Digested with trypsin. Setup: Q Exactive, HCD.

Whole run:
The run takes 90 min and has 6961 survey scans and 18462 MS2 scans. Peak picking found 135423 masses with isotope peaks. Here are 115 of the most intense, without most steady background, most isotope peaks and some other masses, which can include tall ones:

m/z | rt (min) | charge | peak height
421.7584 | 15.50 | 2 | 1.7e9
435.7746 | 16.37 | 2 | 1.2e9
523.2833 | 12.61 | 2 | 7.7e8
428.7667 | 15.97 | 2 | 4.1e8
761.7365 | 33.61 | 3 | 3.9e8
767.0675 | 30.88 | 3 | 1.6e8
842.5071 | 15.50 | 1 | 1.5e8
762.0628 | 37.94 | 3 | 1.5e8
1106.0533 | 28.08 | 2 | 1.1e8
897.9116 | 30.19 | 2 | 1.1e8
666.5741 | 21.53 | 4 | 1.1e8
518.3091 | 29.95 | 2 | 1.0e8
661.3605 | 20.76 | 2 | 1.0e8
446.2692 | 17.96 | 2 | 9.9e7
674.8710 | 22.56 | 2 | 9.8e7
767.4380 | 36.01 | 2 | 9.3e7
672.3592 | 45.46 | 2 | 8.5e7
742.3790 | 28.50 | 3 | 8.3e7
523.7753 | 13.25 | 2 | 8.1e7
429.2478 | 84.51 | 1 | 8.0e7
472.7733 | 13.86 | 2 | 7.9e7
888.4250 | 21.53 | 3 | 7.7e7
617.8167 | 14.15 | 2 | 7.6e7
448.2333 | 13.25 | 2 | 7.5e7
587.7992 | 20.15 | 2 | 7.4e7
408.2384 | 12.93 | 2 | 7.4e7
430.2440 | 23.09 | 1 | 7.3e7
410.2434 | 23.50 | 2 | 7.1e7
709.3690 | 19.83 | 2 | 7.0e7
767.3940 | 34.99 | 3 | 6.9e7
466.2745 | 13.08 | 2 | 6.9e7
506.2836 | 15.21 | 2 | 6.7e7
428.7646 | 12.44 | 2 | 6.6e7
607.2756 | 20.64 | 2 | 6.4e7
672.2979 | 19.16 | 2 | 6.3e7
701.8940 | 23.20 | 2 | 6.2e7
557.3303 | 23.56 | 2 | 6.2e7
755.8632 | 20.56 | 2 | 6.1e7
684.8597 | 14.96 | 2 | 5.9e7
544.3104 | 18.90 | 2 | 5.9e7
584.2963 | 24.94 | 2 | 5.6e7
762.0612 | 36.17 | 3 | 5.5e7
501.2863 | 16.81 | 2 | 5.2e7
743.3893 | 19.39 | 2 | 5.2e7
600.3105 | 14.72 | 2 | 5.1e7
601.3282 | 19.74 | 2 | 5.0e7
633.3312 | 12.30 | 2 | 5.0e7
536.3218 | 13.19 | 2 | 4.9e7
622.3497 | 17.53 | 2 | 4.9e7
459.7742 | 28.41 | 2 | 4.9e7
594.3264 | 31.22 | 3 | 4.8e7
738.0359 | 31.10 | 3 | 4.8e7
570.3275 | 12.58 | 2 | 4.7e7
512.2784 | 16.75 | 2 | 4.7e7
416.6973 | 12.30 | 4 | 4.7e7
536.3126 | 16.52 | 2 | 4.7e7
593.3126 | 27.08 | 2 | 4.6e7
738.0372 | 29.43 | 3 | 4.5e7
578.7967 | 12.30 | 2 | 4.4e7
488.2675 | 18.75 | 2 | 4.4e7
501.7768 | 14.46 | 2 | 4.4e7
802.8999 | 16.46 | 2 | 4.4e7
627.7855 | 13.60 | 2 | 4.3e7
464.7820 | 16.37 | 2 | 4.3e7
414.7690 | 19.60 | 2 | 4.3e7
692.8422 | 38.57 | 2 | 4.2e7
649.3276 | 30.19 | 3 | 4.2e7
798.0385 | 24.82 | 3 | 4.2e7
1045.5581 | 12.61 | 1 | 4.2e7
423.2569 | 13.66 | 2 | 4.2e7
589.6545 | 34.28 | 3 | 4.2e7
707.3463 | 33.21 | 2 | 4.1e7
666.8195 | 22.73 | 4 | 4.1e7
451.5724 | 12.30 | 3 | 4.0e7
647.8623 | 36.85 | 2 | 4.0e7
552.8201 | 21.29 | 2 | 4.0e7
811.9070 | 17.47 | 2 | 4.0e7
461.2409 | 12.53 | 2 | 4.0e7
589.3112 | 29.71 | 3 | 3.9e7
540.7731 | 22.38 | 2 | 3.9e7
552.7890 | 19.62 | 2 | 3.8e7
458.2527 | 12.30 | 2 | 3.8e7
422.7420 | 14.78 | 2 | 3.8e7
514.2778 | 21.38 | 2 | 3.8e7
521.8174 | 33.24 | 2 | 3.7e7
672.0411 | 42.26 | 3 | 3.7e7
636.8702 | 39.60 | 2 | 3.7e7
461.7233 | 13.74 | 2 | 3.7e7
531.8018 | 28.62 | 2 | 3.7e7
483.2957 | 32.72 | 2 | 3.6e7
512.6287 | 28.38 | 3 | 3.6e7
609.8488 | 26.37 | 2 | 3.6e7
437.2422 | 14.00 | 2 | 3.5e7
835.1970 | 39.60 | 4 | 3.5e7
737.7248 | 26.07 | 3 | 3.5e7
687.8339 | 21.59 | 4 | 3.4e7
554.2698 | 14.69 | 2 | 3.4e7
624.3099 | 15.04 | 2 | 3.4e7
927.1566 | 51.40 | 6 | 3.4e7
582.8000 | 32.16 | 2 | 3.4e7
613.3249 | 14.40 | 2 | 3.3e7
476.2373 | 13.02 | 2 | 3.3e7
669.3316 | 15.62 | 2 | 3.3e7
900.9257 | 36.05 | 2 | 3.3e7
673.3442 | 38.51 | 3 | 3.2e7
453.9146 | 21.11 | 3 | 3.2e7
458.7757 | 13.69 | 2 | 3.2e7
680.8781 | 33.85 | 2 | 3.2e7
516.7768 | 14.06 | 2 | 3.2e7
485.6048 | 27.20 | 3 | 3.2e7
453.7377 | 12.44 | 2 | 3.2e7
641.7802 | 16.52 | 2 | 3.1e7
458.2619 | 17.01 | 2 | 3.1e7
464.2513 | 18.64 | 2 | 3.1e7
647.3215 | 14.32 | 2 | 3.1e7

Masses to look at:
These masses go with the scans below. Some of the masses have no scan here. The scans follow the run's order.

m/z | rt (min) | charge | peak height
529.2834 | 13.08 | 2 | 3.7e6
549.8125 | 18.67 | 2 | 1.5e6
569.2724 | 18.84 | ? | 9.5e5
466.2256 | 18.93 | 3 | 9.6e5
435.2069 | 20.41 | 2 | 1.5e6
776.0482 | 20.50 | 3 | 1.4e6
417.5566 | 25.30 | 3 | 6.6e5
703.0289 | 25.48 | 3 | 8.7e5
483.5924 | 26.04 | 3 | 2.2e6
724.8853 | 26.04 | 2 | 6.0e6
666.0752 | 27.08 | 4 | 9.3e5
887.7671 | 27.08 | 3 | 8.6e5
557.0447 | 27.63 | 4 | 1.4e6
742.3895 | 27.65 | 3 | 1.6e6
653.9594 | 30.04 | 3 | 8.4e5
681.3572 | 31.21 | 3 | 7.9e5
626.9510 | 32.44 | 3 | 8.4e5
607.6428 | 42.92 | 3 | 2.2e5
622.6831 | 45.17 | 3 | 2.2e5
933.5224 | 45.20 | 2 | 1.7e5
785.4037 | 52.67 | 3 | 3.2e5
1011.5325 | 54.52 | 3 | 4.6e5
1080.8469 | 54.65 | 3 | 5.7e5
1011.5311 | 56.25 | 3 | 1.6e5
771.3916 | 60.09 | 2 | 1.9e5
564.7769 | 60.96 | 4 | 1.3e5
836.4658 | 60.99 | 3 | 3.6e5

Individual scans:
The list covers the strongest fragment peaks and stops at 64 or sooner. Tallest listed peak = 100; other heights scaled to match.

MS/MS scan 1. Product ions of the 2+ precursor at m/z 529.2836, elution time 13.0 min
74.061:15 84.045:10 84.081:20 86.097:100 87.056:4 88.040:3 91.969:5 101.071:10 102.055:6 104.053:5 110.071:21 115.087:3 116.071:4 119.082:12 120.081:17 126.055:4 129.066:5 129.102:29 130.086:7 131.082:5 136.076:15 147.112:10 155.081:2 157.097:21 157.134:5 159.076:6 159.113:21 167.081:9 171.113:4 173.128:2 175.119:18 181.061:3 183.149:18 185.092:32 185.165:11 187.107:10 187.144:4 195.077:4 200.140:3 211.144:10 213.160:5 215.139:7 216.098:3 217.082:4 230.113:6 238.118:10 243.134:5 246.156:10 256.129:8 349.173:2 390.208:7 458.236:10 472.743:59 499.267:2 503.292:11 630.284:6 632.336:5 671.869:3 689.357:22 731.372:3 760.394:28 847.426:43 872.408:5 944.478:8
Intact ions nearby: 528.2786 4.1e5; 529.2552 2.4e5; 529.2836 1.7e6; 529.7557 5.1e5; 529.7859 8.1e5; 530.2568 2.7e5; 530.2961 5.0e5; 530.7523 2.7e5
ID: IPSAGEINTR
How sure: good, 90%
Labelled peaks:
imm T	74.061
imm E-H2O	84.045
imm L/I	86.097
imm N	87.056
internal-AG-CO	101.071
imm E	102.055
internal-AG	129.066
internal-SA-CO	131.082
internal-PS-CO	157.097
internal-SA	159.076
internal-PS-H2O	167.081
y1	175.119
a2	183.149
internal-PS	185.092
b2	211.144
internal-EI-CO	215.139
internal-NT	216.098
internal-PSA-H2O	238.118
internal-EI	243.134
internal-PSA	256.129
y3	390.208
y9++	472.743
y4	503.292
y5	632.336
y6	689.357
y7	760.394
y8	847.426
y9	944.478

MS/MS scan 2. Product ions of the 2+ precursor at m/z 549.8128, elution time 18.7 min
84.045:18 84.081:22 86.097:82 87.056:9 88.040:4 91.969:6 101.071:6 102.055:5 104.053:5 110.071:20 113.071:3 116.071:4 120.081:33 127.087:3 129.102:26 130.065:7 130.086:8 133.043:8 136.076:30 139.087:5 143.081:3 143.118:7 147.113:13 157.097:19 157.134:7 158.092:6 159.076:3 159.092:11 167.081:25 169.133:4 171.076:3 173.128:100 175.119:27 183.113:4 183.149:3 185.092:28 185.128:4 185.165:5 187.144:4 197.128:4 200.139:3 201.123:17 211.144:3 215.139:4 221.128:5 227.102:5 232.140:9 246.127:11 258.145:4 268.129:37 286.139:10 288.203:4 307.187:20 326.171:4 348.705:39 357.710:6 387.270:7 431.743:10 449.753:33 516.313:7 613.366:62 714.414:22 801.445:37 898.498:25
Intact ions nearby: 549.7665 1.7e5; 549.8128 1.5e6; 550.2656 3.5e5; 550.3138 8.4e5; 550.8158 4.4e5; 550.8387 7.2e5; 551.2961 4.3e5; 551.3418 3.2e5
ID: SIPSTPEVLR
How sure: firm, 99%
Labelled peaks:
imm E-H2O	84.045
imm L/I	86.097
imm E	102.055
internal-PS-CO	157.097
y1-NH3	158.092
internal-PS-H2O	167.081
a2	173.128
y1	175.119
b2-H2O	183.113
internal-IP-CO	183.149
internal-PS	185.092
b2	201.123
internal-IP	211.144
internal-PE	227.102
internal-PST-H2O	268.129
internal-PST	286.139
y2	288.203
y5++	307.187
internal-PEV	326.171
y6-H2O++	348.705
y6++	357.710
y3	387.270
y8++	449.753
y4	516.313
y5	613.366
y6	714.414
y7	801.445
y8	898.498

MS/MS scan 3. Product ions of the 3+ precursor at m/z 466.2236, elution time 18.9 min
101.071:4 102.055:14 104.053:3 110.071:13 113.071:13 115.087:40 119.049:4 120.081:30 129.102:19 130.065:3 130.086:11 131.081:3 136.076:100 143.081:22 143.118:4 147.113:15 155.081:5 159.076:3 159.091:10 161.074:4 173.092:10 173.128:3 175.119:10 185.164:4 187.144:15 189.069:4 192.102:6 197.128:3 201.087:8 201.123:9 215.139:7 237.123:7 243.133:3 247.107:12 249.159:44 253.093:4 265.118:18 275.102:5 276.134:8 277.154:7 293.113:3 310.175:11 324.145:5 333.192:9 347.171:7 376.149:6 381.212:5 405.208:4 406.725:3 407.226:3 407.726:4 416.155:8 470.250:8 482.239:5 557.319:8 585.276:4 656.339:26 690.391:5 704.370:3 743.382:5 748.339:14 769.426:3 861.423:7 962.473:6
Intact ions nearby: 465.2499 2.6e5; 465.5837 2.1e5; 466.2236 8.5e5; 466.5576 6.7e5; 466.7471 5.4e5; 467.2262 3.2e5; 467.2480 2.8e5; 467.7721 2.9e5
ID: AAEYTLYDHWK
How sure: firm, 99%
Labelled peaks:
imm E	102.055
imm H	110.071
a2	115.087
y1-H2O	129.102
y1-NH3	130.086
imm Y	136.076
b2	143.081
y1	147.113
imm W	159.091
y2	333.192
internal-YDH	416.155
y3	470.250
y4	585.276
y5	748.339
y6	861.423
y7	962.473

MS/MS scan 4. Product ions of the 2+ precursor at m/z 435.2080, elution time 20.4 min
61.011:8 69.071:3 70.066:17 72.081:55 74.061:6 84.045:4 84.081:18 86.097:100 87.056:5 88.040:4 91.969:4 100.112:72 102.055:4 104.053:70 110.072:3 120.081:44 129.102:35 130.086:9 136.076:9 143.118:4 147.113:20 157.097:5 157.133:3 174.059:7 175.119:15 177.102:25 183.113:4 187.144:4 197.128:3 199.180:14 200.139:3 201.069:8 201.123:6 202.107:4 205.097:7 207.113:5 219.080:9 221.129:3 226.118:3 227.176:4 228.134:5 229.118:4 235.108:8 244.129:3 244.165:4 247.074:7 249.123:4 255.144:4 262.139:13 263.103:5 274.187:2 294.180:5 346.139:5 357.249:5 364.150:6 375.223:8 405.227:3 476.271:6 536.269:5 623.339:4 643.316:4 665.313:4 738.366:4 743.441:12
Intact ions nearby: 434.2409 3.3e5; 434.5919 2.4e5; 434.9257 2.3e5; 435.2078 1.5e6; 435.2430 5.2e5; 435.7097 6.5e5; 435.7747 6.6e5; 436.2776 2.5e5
ID: MDFTLDK
How sure: firm, 99%
Labelled peaks:
imm T	74.061
imm K-NH3	84.081
imm L/I	86.097
imm D	88.040
imm M	104.053
imm F	120.081
y1-H2O	129.102
y1-NH3	130.086
y1	147.113
a2	219.080
y2-H2O	244.129
b2	247.074
y2	262.139
internal-DFT-H2O	346.139
internal-DFT	364.150
y3	375.223
y4	476.271
y5	623.339
y6	738.366

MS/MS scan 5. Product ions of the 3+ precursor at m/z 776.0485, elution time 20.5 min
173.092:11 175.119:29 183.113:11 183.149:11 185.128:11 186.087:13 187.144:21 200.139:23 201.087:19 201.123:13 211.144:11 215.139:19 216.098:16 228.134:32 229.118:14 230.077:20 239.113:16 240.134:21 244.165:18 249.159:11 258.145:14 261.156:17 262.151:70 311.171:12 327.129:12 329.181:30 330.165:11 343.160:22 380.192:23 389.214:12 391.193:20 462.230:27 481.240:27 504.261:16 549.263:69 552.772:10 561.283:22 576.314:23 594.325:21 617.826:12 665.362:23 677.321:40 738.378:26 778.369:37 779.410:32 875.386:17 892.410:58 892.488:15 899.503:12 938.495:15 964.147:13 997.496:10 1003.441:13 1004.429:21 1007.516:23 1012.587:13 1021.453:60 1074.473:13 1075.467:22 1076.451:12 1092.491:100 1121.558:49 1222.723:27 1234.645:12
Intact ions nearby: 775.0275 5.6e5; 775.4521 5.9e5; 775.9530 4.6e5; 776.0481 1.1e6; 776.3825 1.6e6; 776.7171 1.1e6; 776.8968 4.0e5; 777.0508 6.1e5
ID: LEHTIANLDNIAENTQSAESR
How sure: firm, 99%
Labelled peaks:
internal-AE-CO	173.092
y1	175.119
internal-IA	185.128
internal-AN	186.087
internal-NL-CO	200.139
internal-AE	201.087
internal-LD-CO	201.123
a2	215.139
internal-NT	216.098
internal-NL	228.134
internal-LD	229.118
internal-DN	230.077
internal-HT	239.113
y2	262.151
internal-NLD	343.160
b3	380.192
y3	391.193
y4	462.230
b4	481.240
b9++	504.261
y5	549.263
b10-NH3++	552.772
b10++	561.283
b5-H2O	576.314
b5	594.325
b11++	617.826
b6	665.362
y6	677.321
y7	778.369
b7	779.410
y8-NH3	875.386
y8	892.410
b8	892.488
y9-H2O	1003.441
y9-NH3	1004.429
b9	1007.516
y9	1021.453
y10-H2O	1074.473
y10-NH3	1075.467
y10	1092.491
b10	1121.558
b11	1234.645

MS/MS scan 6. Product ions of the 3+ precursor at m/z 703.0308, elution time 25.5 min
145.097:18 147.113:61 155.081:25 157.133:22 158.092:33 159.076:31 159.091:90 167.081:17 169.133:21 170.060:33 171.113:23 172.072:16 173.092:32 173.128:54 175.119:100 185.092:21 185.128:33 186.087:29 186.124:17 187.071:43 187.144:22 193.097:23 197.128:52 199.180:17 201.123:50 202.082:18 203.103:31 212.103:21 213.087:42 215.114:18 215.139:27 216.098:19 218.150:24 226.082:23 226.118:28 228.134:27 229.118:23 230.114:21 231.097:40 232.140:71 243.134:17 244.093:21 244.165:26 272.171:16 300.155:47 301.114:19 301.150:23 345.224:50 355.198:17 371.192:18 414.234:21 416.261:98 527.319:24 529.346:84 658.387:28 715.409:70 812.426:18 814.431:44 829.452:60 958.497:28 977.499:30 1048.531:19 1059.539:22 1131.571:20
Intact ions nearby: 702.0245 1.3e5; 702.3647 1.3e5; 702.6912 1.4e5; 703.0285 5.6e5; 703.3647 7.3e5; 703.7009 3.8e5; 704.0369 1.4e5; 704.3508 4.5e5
ID: KGDILTEGYATENGELALGR
How sure: firm, 99%
Labelled peaks:
internal-AT-CO	145.097
internal-AT-H2O	155.081
internal-LA-CO	157.133
y1-NH3	158.092
internal-EG-CO	159.076
internal-LG	171.113
internal-NG	172.072
internal-AT	173.092
y1	175.119
internal-LA	185.128
b2	186.124
internal-EG	187.071
internal-LT-CO	187.144
internal-LT-H2O	197.128
internal-DI-CO	201.123
internal-TE-CO	203.103
internal-TE-H2O	213.087
y2-NH3	215.114
internal-LT	215.139
internal-EN-CO	216.098
internal-EN-H2O	226.082
internal-DI	229.118
internal-TE	231.097
y2	232.140
internal-EL	243.134
internal-EN	244.093
internal-GEL	300.155
internal-ENG	301.114
b3	301.150
y3	345.224
internal-GELA	371.192
b4	414.234
y4	416.261
b5	527.319
y5	529.346
y6	658.387
y7	715.409
y8-NH3	812.426
b8	814.431
y8	829.452
y9	958.497
b9	977.499
b10	1048.531
y10	1059.539
b11-H2O	1131.571

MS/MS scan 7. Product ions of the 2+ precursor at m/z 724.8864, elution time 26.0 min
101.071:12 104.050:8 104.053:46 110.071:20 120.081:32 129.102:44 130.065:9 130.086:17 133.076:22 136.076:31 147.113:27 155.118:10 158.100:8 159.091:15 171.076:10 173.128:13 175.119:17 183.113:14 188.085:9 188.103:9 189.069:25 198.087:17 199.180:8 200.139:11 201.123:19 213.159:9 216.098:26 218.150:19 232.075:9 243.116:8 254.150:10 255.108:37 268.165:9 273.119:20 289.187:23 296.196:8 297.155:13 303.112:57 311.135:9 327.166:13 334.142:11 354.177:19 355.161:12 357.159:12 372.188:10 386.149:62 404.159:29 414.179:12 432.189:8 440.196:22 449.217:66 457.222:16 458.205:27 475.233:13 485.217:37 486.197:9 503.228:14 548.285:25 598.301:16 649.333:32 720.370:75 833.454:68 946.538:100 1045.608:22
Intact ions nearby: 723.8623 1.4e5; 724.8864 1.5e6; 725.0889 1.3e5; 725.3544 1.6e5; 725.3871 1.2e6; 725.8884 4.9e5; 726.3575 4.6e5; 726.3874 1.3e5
ID: MGNTVLLATVC(cam)AAK
How sure: firm, 99%
Labelled peaks:
imm M	104.053
y1-H2O	129.102
y1-NH3	130.086
y1	147.113
internal-NT-CO	188.103
b2	189.069
internal-NT-H2O	198.087
y2-H2O	200.139
y2-NH3	201.123
internal-VL	213.159
internal-NT	216.098
y2	218.150
internal-C(cam)A	232.075
internal-GNT-H2O	255.108
internal-GNT	273.119
y3	289.187
b3	303.112
internal-GNTV	372.188
b4-H2O	386.149
b4	404.159
y4-NH3	432.189
y4	449.217
a5	475.233
b5-H2O	485.217
b5-NH3	486.197
b5	503.228
y5	548.285
b6-H2O	598.301
y6	649.333
y7	720.370
y8	833.454
y9	946.538
y10	1045.608

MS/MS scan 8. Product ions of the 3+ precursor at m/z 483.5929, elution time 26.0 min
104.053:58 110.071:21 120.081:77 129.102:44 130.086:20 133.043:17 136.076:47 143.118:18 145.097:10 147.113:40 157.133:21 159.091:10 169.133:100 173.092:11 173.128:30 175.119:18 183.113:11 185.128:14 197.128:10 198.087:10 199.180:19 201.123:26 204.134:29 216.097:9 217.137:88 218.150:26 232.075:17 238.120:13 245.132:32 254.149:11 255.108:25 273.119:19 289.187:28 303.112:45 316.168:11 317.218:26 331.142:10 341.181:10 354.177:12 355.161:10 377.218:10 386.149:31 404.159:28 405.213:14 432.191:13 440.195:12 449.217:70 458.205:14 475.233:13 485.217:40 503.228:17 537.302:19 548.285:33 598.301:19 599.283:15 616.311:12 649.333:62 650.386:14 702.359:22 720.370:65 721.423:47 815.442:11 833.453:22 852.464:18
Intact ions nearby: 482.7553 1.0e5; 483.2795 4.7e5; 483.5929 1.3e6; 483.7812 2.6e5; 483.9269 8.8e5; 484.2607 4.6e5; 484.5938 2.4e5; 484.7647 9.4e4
Same neutral mass as scan 7, in a different charge state and at about the same time. The peaks in common include that scan's y1, y2, y3, y4, y5, y6, y7 and y8.
ID: MGNTVLLATVC(cam)AAK
How sure: firm, 99%
Labelled peaks:
imm M	104.053
y1-H2O	129.102
y1-NH3	130.086
imm C(cam)	133.043
y3++	145.097
y1	147.113
internal-LA-CO	157.133
internal-AT	173.092
internal-LA	185.128
internal-NT-H2O	198.087
y2-NH3	201.123
internal-NT	216.097
y2	218.150
internal-C(cam)A	232.075
internal-GNT-H2O	255.108
internal-GNT	273.119
y3	289.187
b3	303.112
y6-H2O++	316.168
internal-VC(cam)A	331.142
b4-H2O	386.149
b4	404.159
y4-NH3	432.191
y4	449.217
a5	475.233
b5-H2O	485.217
b5	503.228
y5	548.285
b6-H2O	598.301
b6-NH3	599.283
b6	616.311
y6	649.333
y7-H2O	702.359
y7	720.370
y8-H2O	815.442
y8	833.453

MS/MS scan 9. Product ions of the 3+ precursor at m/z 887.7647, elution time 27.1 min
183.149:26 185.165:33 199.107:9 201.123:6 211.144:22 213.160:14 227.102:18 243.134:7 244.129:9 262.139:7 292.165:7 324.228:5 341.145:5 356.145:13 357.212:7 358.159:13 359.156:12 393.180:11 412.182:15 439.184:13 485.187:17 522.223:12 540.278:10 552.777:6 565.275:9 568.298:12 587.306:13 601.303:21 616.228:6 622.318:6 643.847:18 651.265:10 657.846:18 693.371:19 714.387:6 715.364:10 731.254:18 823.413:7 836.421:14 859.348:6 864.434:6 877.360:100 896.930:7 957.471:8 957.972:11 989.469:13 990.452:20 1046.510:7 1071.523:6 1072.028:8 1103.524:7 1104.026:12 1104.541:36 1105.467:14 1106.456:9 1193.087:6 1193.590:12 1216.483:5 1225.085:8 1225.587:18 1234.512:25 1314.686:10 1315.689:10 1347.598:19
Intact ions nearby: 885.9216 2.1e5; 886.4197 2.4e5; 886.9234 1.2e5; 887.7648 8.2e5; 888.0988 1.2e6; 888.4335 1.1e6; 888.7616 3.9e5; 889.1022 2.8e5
ID: KYSWKPEGGAPIIEDIPEEEMDK
How sure: firm, 99%
Labelled peaks:
internal-PI-CO	183.149
internal-PE-CO	199.107
internal-PI	211.144
internal-PE	227.102
internal-IE	243.134
y2-H2O	244.129
y2	262.139
b2	292.165
internal-PII	324.228
internal-PEGG	341.145
internal-PEE	356.145
internal-IED	358.159
y3	393.180
internal-PEGGA	412.182
y7++	439.184
internal-PEEE	485.187
y4	522.223
b10++	552.777
b4	565.275
internal-PIIED	568.298
b11++	601.303
internal-PEEEM	616.228
y5	651.265
b12++	657.846
b5	693.371
b13++	714.387
internal-PEEEMD	731.254
b15++	836.421
y7-H2O	859.348
y7	877.360
y8	990.452
b10	1104.541
y9	1105.467
y10	1234.512
b12	1314.686
b12 M+1	1315.689
y11	1347.598

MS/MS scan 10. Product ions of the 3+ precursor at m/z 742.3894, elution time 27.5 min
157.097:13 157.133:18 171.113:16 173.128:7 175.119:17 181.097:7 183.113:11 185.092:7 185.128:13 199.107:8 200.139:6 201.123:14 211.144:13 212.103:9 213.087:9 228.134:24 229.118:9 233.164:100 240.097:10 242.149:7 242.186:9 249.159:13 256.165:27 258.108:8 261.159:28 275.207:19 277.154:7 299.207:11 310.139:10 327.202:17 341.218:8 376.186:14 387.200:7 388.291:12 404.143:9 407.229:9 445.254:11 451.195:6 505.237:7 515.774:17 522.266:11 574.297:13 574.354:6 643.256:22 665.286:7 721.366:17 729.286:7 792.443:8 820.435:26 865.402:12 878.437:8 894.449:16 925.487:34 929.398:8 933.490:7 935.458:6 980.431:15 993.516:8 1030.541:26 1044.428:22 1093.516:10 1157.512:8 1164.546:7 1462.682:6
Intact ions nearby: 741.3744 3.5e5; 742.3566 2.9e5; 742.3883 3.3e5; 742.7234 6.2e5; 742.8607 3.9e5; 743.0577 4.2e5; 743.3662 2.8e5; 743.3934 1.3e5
ID: FLDPPLHEFVPTEEADIKK
How sure: good, 90%
Labelled peaks:
a2	233.164
b2	261.159
y2	275.207
internal-DPP	310.139
b3	376.186
y3	388.291
internal-PPLH	445.254
y9++	515.774
internal-PPLHE	574.297
y5	574.354
internal-PTEEAD	643.256
internal-PPLHEF	721.366
a7	792.443
b7	820.435
y16++	925.487
y8	933.490
y9	1030.541
Probably co-isolated: VGVAIDSLYDM(ox)ER [z=2] - b2 157.097, y1 175.119, b3 256.165, b4 327.202, y3 451.195, y5 729.286, y7 929.398, y8 1044.428, y9 1157.512

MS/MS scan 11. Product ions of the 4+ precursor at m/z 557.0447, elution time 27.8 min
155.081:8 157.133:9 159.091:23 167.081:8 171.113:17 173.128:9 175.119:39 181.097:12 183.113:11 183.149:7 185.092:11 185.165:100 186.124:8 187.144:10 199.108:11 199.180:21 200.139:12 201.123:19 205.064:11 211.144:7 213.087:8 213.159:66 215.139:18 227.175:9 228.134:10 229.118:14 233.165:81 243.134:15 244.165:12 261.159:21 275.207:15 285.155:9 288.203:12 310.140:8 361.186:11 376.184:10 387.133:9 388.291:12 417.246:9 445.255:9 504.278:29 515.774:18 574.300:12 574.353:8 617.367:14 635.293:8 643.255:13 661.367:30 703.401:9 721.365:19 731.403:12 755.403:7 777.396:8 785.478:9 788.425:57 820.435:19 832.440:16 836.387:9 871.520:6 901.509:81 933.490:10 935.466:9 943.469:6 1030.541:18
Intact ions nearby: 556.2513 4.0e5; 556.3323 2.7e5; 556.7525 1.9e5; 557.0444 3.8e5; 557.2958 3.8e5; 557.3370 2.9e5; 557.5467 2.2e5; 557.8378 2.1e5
The same neutral mass as scan 10, at another charge and at about the same time. The peaks in common include that scan's b3, b7, y2, y3, y5, y8, y9 and y9++.
ID: FLDPPLHEFVPTEEADIKK
How sure: firm, 99%
Labelled peaks:
a2	233.165
b2	261.159
y2	275.207
internal-DPP	310.140
b3	376.184
y3	388.291
internal-PPLH	445.255
y9++	515.774
internal-PPLHE	574.300
y5	574.353
internal-PTEEAD	643.255
y6	703.401
internal-PPLHEF	721.365
b7	820.435
y7	832.440
y8	933.490
y9	1030.541

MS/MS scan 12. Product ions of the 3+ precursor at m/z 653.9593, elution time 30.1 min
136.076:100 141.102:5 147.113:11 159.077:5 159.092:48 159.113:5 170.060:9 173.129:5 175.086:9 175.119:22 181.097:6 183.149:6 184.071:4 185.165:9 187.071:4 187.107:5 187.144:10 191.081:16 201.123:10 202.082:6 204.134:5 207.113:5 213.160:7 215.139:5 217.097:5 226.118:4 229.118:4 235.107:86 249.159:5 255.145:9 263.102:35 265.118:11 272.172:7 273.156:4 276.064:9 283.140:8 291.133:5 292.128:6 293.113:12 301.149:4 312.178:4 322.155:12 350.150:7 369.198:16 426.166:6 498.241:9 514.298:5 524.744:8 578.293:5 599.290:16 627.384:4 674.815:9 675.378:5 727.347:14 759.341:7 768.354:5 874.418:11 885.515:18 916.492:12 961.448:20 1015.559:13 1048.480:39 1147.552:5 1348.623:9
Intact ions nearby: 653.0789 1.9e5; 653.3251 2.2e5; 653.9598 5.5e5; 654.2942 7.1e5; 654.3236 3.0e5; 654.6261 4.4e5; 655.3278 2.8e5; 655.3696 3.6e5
ID: DFYWGGSVSSFQTEGHR
How sure: firm, 99%
Labelled peaks:
imm Y	136.076
internal-EG-CO	159.077
imm W	159.092
internal-SV-CO	159.113
y1	175.119
internal-GGS-H2O	184.071
internal-EG	187.071
internal-SV	187.107
internal-GGS	202.082
a2	235.107
b2	263.102
internal-GGSV	301.149
y2	312.178
internal-YW-CO	322.155
internal-YW	350.150
y3	369.198
b3	426.166
y4	498.241
y9++	524.744
y5	599.290
y13++	674.815
y6	727.347
y14-NH3++	759.341
y7	874.418
y8	961.448
y9	1048.480
y10	1147.552
y13	1348.623
Probably co-isolated: YEVGTMIEIPR [z=2] - y2 272.172, b2 293.113, y4 514.298, y5 627.384, y8 916.492, y9 1015.559

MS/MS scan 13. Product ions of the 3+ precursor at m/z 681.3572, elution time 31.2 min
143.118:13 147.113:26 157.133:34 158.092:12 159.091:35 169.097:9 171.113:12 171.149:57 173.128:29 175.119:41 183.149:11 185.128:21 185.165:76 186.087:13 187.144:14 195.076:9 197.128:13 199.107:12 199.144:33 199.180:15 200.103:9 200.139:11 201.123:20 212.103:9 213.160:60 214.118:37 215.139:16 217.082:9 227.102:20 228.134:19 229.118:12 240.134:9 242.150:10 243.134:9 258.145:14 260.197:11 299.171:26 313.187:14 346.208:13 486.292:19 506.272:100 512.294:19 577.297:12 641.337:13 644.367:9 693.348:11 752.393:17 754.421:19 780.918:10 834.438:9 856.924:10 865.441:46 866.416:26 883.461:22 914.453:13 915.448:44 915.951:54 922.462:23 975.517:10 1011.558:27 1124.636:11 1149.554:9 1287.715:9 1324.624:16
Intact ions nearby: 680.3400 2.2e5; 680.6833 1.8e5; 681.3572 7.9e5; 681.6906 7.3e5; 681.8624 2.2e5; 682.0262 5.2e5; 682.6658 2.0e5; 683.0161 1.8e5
ID: no confident match

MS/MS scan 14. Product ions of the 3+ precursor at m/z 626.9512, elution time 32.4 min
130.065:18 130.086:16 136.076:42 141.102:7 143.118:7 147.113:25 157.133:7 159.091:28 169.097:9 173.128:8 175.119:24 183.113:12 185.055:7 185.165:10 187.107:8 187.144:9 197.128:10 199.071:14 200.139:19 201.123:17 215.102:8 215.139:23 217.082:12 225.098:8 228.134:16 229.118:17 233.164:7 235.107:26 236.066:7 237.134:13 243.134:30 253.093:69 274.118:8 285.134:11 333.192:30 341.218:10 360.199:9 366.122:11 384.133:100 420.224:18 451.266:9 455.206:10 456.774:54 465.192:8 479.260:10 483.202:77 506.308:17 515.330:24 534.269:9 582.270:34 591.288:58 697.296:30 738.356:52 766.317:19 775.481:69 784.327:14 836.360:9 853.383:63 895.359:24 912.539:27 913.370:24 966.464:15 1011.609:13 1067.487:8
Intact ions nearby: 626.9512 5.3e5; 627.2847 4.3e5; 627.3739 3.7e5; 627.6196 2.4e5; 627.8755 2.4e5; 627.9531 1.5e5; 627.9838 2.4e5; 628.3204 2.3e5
ID: DHMVVDSELDFGNSWK
How sure: firm, 99%
Labelled peaks:
y1-NH3	130.086
y1	147.113
imm W	159.091
internal-VD-CO	187.107
internal-SE-H2O	199.071
internal-LD-CO	201.123
internal-VD	215.102
internal-SE	217.082
a2	225.098
internal-LD	229.118
b2	253.093
internal-SW	274.118
y2	333.192
b3-H2O	366.122
b3	384.133
y3	420.224
a4	455.206
b4-H2O	465.192
b4	483.202
y4	534.269
b5	582.270
y5	591.288
b6	697.296
y6	738.356
b7-H2O	766.317
b7	784.327
y7-NH3	836.360
y7	853.383
b8-H2O	895.359
b8	913.370
y8	966.464
Probably co-isolated: LEVHFLGIGIR [z=2] - y1 175.119, b2 243.134, b4 479.260, y5 515.330, y7 775.481, y8 912.539, y9 1011.609

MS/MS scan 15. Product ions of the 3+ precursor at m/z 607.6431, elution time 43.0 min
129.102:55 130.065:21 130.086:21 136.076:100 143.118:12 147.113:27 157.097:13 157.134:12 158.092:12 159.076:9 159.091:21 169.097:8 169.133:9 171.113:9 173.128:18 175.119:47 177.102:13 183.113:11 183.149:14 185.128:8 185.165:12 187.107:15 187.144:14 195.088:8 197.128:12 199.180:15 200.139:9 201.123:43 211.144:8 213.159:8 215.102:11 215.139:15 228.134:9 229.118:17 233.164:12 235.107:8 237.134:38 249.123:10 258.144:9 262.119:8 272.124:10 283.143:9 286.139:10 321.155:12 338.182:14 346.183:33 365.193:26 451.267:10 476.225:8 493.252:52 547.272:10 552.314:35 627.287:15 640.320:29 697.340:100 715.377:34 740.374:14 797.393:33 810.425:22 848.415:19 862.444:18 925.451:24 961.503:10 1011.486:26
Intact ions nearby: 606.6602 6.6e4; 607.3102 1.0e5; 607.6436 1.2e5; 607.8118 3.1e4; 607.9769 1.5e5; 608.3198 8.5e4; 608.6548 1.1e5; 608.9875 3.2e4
ID: VHQFDLGVDLGFFGNR
How sure: firm, 99%
Labelled peaks:
y1-NH3	158.092
y1	175.119
b2	237.134
internal-GVD	272.124
internal-DLG	286.139
y3	346.183
b3	365.193
y4-NH3	476.225
y4	493.252
b5	627.287
y5	640.320
y6	697.340
b6	740.374
b7	797.393
y7	810.425
y8	925.451
b9	1011.486

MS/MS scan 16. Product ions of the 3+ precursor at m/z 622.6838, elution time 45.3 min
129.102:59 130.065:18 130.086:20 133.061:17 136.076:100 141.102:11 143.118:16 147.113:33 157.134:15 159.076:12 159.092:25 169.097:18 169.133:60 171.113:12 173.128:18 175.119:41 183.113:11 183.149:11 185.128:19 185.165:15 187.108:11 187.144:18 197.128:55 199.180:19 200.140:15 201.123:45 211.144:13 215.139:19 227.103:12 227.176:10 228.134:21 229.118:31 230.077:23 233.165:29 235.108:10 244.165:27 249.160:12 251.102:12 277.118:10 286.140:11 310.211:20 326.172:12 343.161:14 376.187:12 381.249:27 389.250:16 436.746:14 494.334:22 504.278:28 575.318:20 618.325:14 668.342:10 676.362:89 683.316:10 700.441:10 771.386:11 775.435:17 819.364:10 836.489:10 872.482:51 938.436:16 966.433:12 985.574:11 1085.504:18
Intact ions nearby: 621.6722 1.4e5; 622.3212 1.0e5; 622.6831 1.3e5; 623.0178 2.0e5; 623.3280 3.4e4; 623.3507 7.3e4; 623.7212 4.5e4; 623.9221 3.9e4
ID: GTPVIALINDPVTADLTR
How sure: good, 90%
Labelled peaks:
b2	159.076
y1	175.119
a3	228.134
internal-PVI	310.211
internal-IND	343.161
internal-PVIA	381.249
y3	389.250
y8++	436.746
internal-PVIAL	494.334
y4	504.278
y5	575.318
y6	676.362
y7	775.435
y8	872.482

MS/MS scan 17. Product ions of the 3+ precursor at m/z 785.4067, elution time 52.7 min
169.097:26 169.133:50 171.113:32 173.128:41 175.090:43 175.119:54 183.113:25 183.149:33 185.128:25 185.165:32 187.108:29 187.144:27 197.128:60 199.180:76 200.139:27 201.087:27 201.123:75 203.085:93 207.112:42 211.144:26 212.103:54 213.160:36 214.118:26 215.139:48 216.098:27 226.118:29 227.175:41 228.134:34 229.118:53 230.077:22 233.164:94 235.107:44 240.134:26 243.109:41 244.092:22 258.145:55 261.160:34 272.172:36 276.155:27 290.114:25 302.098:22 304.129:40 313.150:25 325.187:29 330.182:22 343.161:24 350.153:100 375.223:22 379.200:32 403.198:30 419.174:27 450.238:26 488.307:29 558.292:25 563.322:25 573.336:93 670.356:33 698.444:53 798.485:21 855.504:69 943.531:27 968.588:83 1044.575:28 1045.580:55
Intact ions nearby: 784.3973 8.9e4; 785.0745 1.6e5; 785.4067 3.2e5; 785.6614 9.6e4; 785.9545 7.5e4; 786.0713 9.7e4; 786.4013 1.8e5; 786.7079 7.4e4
ID: MAFISFSVNPNTTMNPLLVEK at M+1
How sure: good, 85%
Alternative assignments: something unlisted (speculative, 15%)
Labelled peaks:
a2	175.090
b2	203.085
y2-H2O	258.145
y2	276.155
b3	350.153
y3	375.223
y4	488.307
y12-NH3++	670.356
y6	698.444
y8	943.531
y9	1044.575
y9 M+1	1045.580

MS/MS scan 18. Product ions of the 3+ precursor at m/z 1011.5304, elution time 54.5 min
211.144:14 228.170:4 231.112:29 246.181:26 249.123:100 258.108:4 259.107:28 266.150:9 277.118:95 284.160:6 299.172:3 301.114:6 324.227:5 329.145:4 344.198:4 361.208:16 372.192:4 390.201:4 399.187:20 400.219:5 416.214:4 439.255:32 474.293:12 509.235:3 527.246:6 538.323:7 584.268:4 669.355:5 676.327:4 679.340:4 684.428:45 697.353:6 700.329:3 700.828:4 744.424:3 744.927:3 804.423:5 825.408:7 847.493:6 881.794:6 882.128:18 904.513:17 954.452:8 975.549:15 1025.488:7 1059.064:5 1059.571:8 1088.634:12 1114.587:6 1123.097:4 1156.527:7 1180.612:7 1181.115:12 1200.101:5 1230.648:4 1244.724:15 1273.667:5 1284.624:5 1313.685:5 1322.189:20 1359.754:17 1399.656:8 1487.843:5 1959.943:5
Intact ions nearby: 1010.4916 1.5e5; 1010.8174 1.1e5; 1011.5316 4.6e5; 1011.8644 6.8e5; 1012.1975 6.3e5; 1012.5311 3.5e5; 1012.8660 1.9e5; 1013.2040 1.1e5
ID: EFIPSVDQGLQEAMKN(deam)GVLAGYPLIDVK
How sure: firm, 99%
Labelled peaks:
internal-IP	211.144
y2-H2O	228.170
y2	246.181
a2	249.123
internal-QE	258.108
b2-H2O	259.107
internal-PSV-H2O	266.150
b2	277.118
internal-PSV	284.160
internal-QGL	299.172
internal-DQG	301.114
internal-PLI	324.227
internal-QEA	329.145
y3	361.208
b3-H2O	372.192
b3	390.201
internal-PSVD	399.187
internal-KN(deam)GV	400.219
internal-PLID	439.255
y4	474.293
internal-PSVDQ	527.246
internal-PLIDV	538.323
internal-PSVDQG	584.268
y6	684.428
y14++	744.424
y14++ M+1	744.927
y7	847.493
y25+++	881.794
y25+++ M+1	882.128
y8	904.513
y9	975.549
y20++	1059.064
y20++ M+1	1059.571
y10	1088.634
y21-NH3++	1114.587
y21++	1123.097
y22++	1180.612
y22++ M+1	1181.115
y12	1244.724
y24++	1273.667
y25-NH3++	1313.685
y25++	1322.189
y13	1359.754
y14	1487.843

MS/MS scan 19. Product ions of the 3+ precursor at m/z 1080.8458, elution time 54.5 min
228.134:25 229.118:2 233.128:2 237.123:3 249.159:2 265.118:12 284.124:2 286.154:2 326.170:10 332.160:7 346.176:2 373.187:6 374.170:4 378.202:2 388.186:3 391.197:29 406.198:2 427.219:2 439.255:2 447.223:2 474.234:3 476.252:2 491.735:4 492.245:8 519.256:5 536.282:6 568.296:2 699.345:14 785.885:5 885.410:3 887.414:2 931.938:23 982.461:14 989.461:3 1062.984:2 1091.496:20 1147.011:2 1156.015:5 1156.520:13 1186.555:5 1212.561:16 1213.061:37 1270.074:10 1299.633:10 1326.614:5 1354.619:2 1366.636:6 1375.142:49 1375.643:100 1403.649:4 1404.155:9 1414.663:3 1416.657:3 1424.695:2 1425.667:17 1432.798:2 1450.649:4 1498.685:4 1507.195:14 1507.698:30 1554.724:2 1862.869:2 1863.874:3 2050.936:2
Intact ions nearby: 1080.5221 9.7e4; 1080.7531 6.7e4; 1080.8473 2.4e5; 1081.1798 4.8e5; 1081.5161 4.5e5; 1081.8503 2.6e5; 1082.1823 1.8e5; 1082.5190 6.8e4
ID: NLYTPLDLEGFDYERDLGFPGEYPYTR
How sure: firm, 99%
Labelled peaks:
b2	228.134
internal-LD	229.118
internal-YT-CO	237.123
internal-YT	265.118
internal-PGE	284.124
internal-PLD	326.170
b3-H2O	373.187
b3-NH3	374.170
internal-LYT	378.202
b3	391.197
internal-TPLD	427.219
internal-PLDL	439.255
internal-LEGF	447.223
b4-H2O	474.234
y8++	491.735
b4	492.245
y4-NH3	519.256
y4	536.282
internal-PLDLE	568.296
y5	699.345
y13++	785.885
y7	885.410
y15++	931.938
y8	982.461
y16++	989.461
y17++	1062.984
y18++	1091.496
y19-H2O++	1147.011
y19++	1156.015
y19++ M+1	1156.520
y10	1186.555
y20++	1212.561
y20++ M+1	1213.061
y21++	1270.074
y11	1299.633
y22++	1326.614
y23-NH3++	1366.636
y23++	1375.142
y23++ M+1	1375.643
y12	1414.663
y24-H2O++	1416.657
y24++	1425.667
y25-NH3++	1498.685
y25++	1507.195
y25++ M+1	1507.698
y26-H2O++	1554.724
y15	1862.869
y15 M+1	1863.874

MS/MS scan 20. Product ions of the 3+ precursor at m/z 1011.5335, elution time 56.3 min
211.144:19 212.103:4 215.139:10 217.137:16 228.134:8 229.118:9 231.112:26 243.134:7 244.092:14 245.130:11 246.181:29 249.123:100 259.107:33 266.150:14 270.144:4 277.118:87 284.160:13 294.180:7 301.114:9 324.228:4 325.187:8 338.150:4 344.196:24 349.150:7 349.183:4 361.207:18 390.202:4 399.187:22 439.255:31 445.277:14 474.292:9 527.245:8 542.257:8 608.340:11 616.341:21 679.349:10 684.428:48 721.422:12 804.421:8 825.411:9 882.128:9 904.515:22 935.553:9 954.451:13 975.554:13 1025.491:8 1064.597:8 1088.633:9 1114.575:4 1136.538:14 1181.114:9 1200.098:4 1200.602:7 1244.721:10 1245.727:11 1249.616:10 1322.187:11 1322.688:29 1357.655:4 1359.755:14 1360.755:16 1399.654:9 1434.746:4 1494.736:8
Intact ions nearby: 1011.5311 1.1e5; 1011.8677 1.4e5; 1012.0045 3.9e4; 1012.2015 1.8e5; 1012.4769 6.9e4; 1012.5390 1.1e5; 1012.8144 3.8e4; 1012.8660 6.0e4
Same precursor as scan 18, but 2 min later. Recurring here: that scan's y4, y6, y8, y9, y10, y12, y13 and y25++.
ID: EFIPSVDQGLQEAMKN(deam)GVLAGYPLIDVK
How sure: good, 90%
Labelled peaks:
internal-IP	211.144
internal-ID	229.118
internal-DQ	244.092
y2	246.181
a2	249.123
b2-H2O	259.107
internal-PSV-H2O	266.150
b2	277.118
internal-PSV	284.160
internal-DQG	301.114
internal-PLI	324.228
y3	361.207
b3	390.202
internal-PSVD	399.187
internal-PLID	439.255
y4	474.292
internal-PSVDQ	527.245
y6	684.428
y8	904.515
y9	975.554
y10	1088.633
y21-NH3++	1114.575
y12	1244.721
y12 M+1	1245.727
y25++	1322.187
y25++ M+1	1322.688
y13	1359.755
y13 M+1	1360.755

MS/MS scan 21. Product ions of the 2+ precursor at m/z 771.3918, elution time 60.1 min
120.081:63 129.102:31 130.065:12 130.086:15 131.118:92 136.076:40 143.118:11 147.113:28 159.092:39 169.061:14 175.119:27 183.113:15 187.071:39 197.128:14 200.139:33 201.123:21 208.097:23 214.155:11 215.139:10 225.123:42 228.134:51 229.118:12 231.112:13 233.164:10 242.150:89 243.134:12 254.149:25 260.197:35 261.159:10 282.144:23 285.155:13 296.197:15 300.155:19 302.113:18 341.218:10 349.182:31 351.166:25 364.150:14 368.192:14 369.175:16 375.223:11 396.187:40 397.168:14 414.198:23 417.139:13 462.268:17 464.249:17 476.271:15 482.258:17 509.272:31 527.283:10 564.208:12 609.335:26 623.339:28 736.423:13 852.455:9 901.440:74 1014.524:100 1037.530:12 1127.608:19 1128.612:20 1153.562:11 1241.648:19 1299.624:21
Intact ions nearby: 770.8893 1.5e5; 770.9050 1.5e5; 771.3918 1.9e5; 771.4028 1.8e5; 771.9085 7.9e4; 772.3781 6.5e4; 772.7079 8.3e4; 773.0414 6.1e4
ID: LQFDWDIFTDLK at M+1
How sure: firm, 99%
Labelled peaks:
imm F	120.081
y1-H2O	129.102
y1-NH3	130.086
y1	147.113
imm W	159.092
a2	214.155
b2-NH3	225.123
b2	242.150
y2	260.197
internal-FTD	364.150
y3	375.223
internal-DWD	417.139
y4	476.271
internal-FDWD	564.208
y5	623.339
y6	736.423
y8	1037.530
y10	1299.624

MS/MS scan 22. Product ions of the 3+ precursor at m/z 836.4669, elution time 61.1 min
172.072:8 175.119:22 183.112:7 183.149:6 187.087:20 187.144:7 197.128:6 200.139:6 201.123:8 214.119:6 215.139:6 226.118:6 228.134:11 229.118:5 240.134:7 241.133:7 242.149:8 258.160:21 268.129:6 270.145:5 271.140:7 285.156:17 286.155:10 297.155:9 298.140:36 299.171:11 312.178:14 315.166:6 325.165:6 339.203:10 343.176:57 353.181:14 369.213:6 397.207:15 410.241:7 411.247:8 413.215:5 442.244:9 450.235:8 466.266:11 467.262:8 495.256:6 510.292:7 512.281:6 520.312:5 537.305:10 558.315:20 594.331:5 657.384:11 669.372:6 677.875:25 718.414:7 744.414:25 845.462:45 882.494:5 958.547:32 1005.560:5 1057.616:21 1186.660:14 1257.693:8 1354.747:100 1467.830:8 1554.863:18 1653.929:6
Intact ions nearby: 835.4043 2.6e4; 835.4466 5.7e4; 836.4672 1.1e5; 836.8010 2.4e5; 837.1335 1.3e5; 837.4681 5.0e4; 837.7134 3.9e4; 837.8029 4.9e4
ID: GVWVNGLQVSLPAEVLTSVFVHR
How sure: firm, 99%
Labelled peaks:
internal-NG	172.072
y1	175.119
internal-SL-H2O	183.112
internal-LT-CO	187.144
internal-LT-H2O	197.128
internal-QV-CO	200.139
internal-SL	201.123
internal-VN	214.119
internal-LT	215.139
internal-QV	228.134
internal-EV	229.118
internal-LQ	242.149
internal-VW-CO	258.160
internal-VNG	271.140
internal-NGL	285.156
internal-VW	286.155
internal-QVS-H2O	297.155
internal-PAE	298.140
internal-GLQ	299.171
y2	312.178
internal-QVS	315.166
b3-H2O	325.165
b3	343.176
internal-SLPA	369.213
internal-PAEV	397.207
y3	411.247
internal-NGLQ	413.215
b4	442.244
internal-PAEVL	510.292
y4	558.315
y5	657.384
y12++	677.875
y6	744.414
y7	845.462
y16-H2O++	882.494
y8	958.547
y9	1057.616
y10	1186.660
y11	1257.693
y12	1354.747
y13	1467.830
y14	1554.863
y15	1653.929

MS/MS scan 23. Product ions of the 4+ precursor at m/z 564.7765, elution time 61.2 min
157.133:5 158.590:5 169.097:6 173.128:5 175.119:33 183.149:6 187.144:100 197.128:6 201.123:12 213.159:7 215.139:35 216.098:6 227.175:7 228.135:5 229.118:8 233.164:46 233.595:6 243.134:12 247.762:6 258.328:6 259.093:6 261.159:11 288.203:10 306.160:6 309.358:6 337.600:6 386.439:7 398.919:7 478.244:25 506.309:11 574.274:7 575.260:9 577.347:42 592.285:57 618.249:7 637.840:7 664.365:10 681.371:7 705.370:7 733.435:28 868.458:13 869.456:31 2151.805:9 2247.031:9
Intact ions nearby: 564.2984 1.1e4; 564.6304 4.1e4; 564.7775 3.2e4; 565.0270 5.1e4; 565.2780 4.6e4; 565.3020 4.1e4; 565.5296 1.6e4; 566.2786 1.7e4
ID: no confident match

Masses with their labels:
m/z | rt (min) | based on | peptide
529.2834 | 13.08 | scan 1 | IPSAGEINTR
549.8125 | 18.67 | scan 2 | SIPSTPEVLR
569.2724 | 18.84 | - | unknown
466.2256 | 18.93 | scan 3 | AAEYTLYDHWK
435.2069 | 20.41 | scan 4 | MDFTLDK
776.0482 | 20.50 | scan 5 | LEHTIANLDNIAENTQSAESR
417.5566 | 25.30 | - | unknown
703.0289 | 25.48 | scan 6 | KGDILTEGYATENGELALGR
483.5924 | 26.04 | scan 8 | MGNTVLLATVC(cam)AAK
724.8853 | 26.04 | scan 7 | MGNTVLLATVC(cam)AAK
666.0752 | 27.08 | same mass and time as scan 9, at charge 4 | KYSWKPEGGAPIIEDIPEEEMDK
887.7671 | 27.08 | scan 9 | KYSWKPEGGAPIIEDIPEEEMDK
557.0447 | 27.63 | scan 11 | FLDPPLHEFVPTEEADIKK
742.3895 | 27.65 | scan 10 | FLDPPLHEFVPTEEADIKK
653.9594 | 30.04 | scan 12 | DFYWGGSVSSFQTEGHR
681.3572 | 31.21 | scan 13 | unknown
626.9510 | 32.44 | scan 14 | DHMVVDSELDFGNSWK
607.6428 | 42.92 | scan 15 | VHQFDLGVDLGFFGNR
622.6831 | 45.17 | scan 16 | GTPVIALINDPVTADLTR
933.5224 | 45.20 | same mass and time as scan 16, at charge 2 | GTPVIALINDPVTADLTR
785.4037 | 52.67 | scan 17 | MAFISFSVNPNTTMNPLLVEK at M+1
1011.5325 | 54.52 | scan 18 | EFIPSVDQGLQEAMKN(deam)GVLAGYPLIDVK
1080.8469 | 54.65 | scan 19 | NLYTPLDLEGFDYERDLGFPGEYPYTR
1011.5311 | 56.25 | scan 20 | EFIPSVDQGLQEAMKN(deam)GVLAGYPLIDVK
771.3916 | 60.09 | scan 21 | LQFDWDIFTDLK at M+1
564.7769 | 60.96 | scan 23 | unknown
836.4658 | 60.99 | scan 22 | GVWVNGLQVSLPAEVLTSVFVHR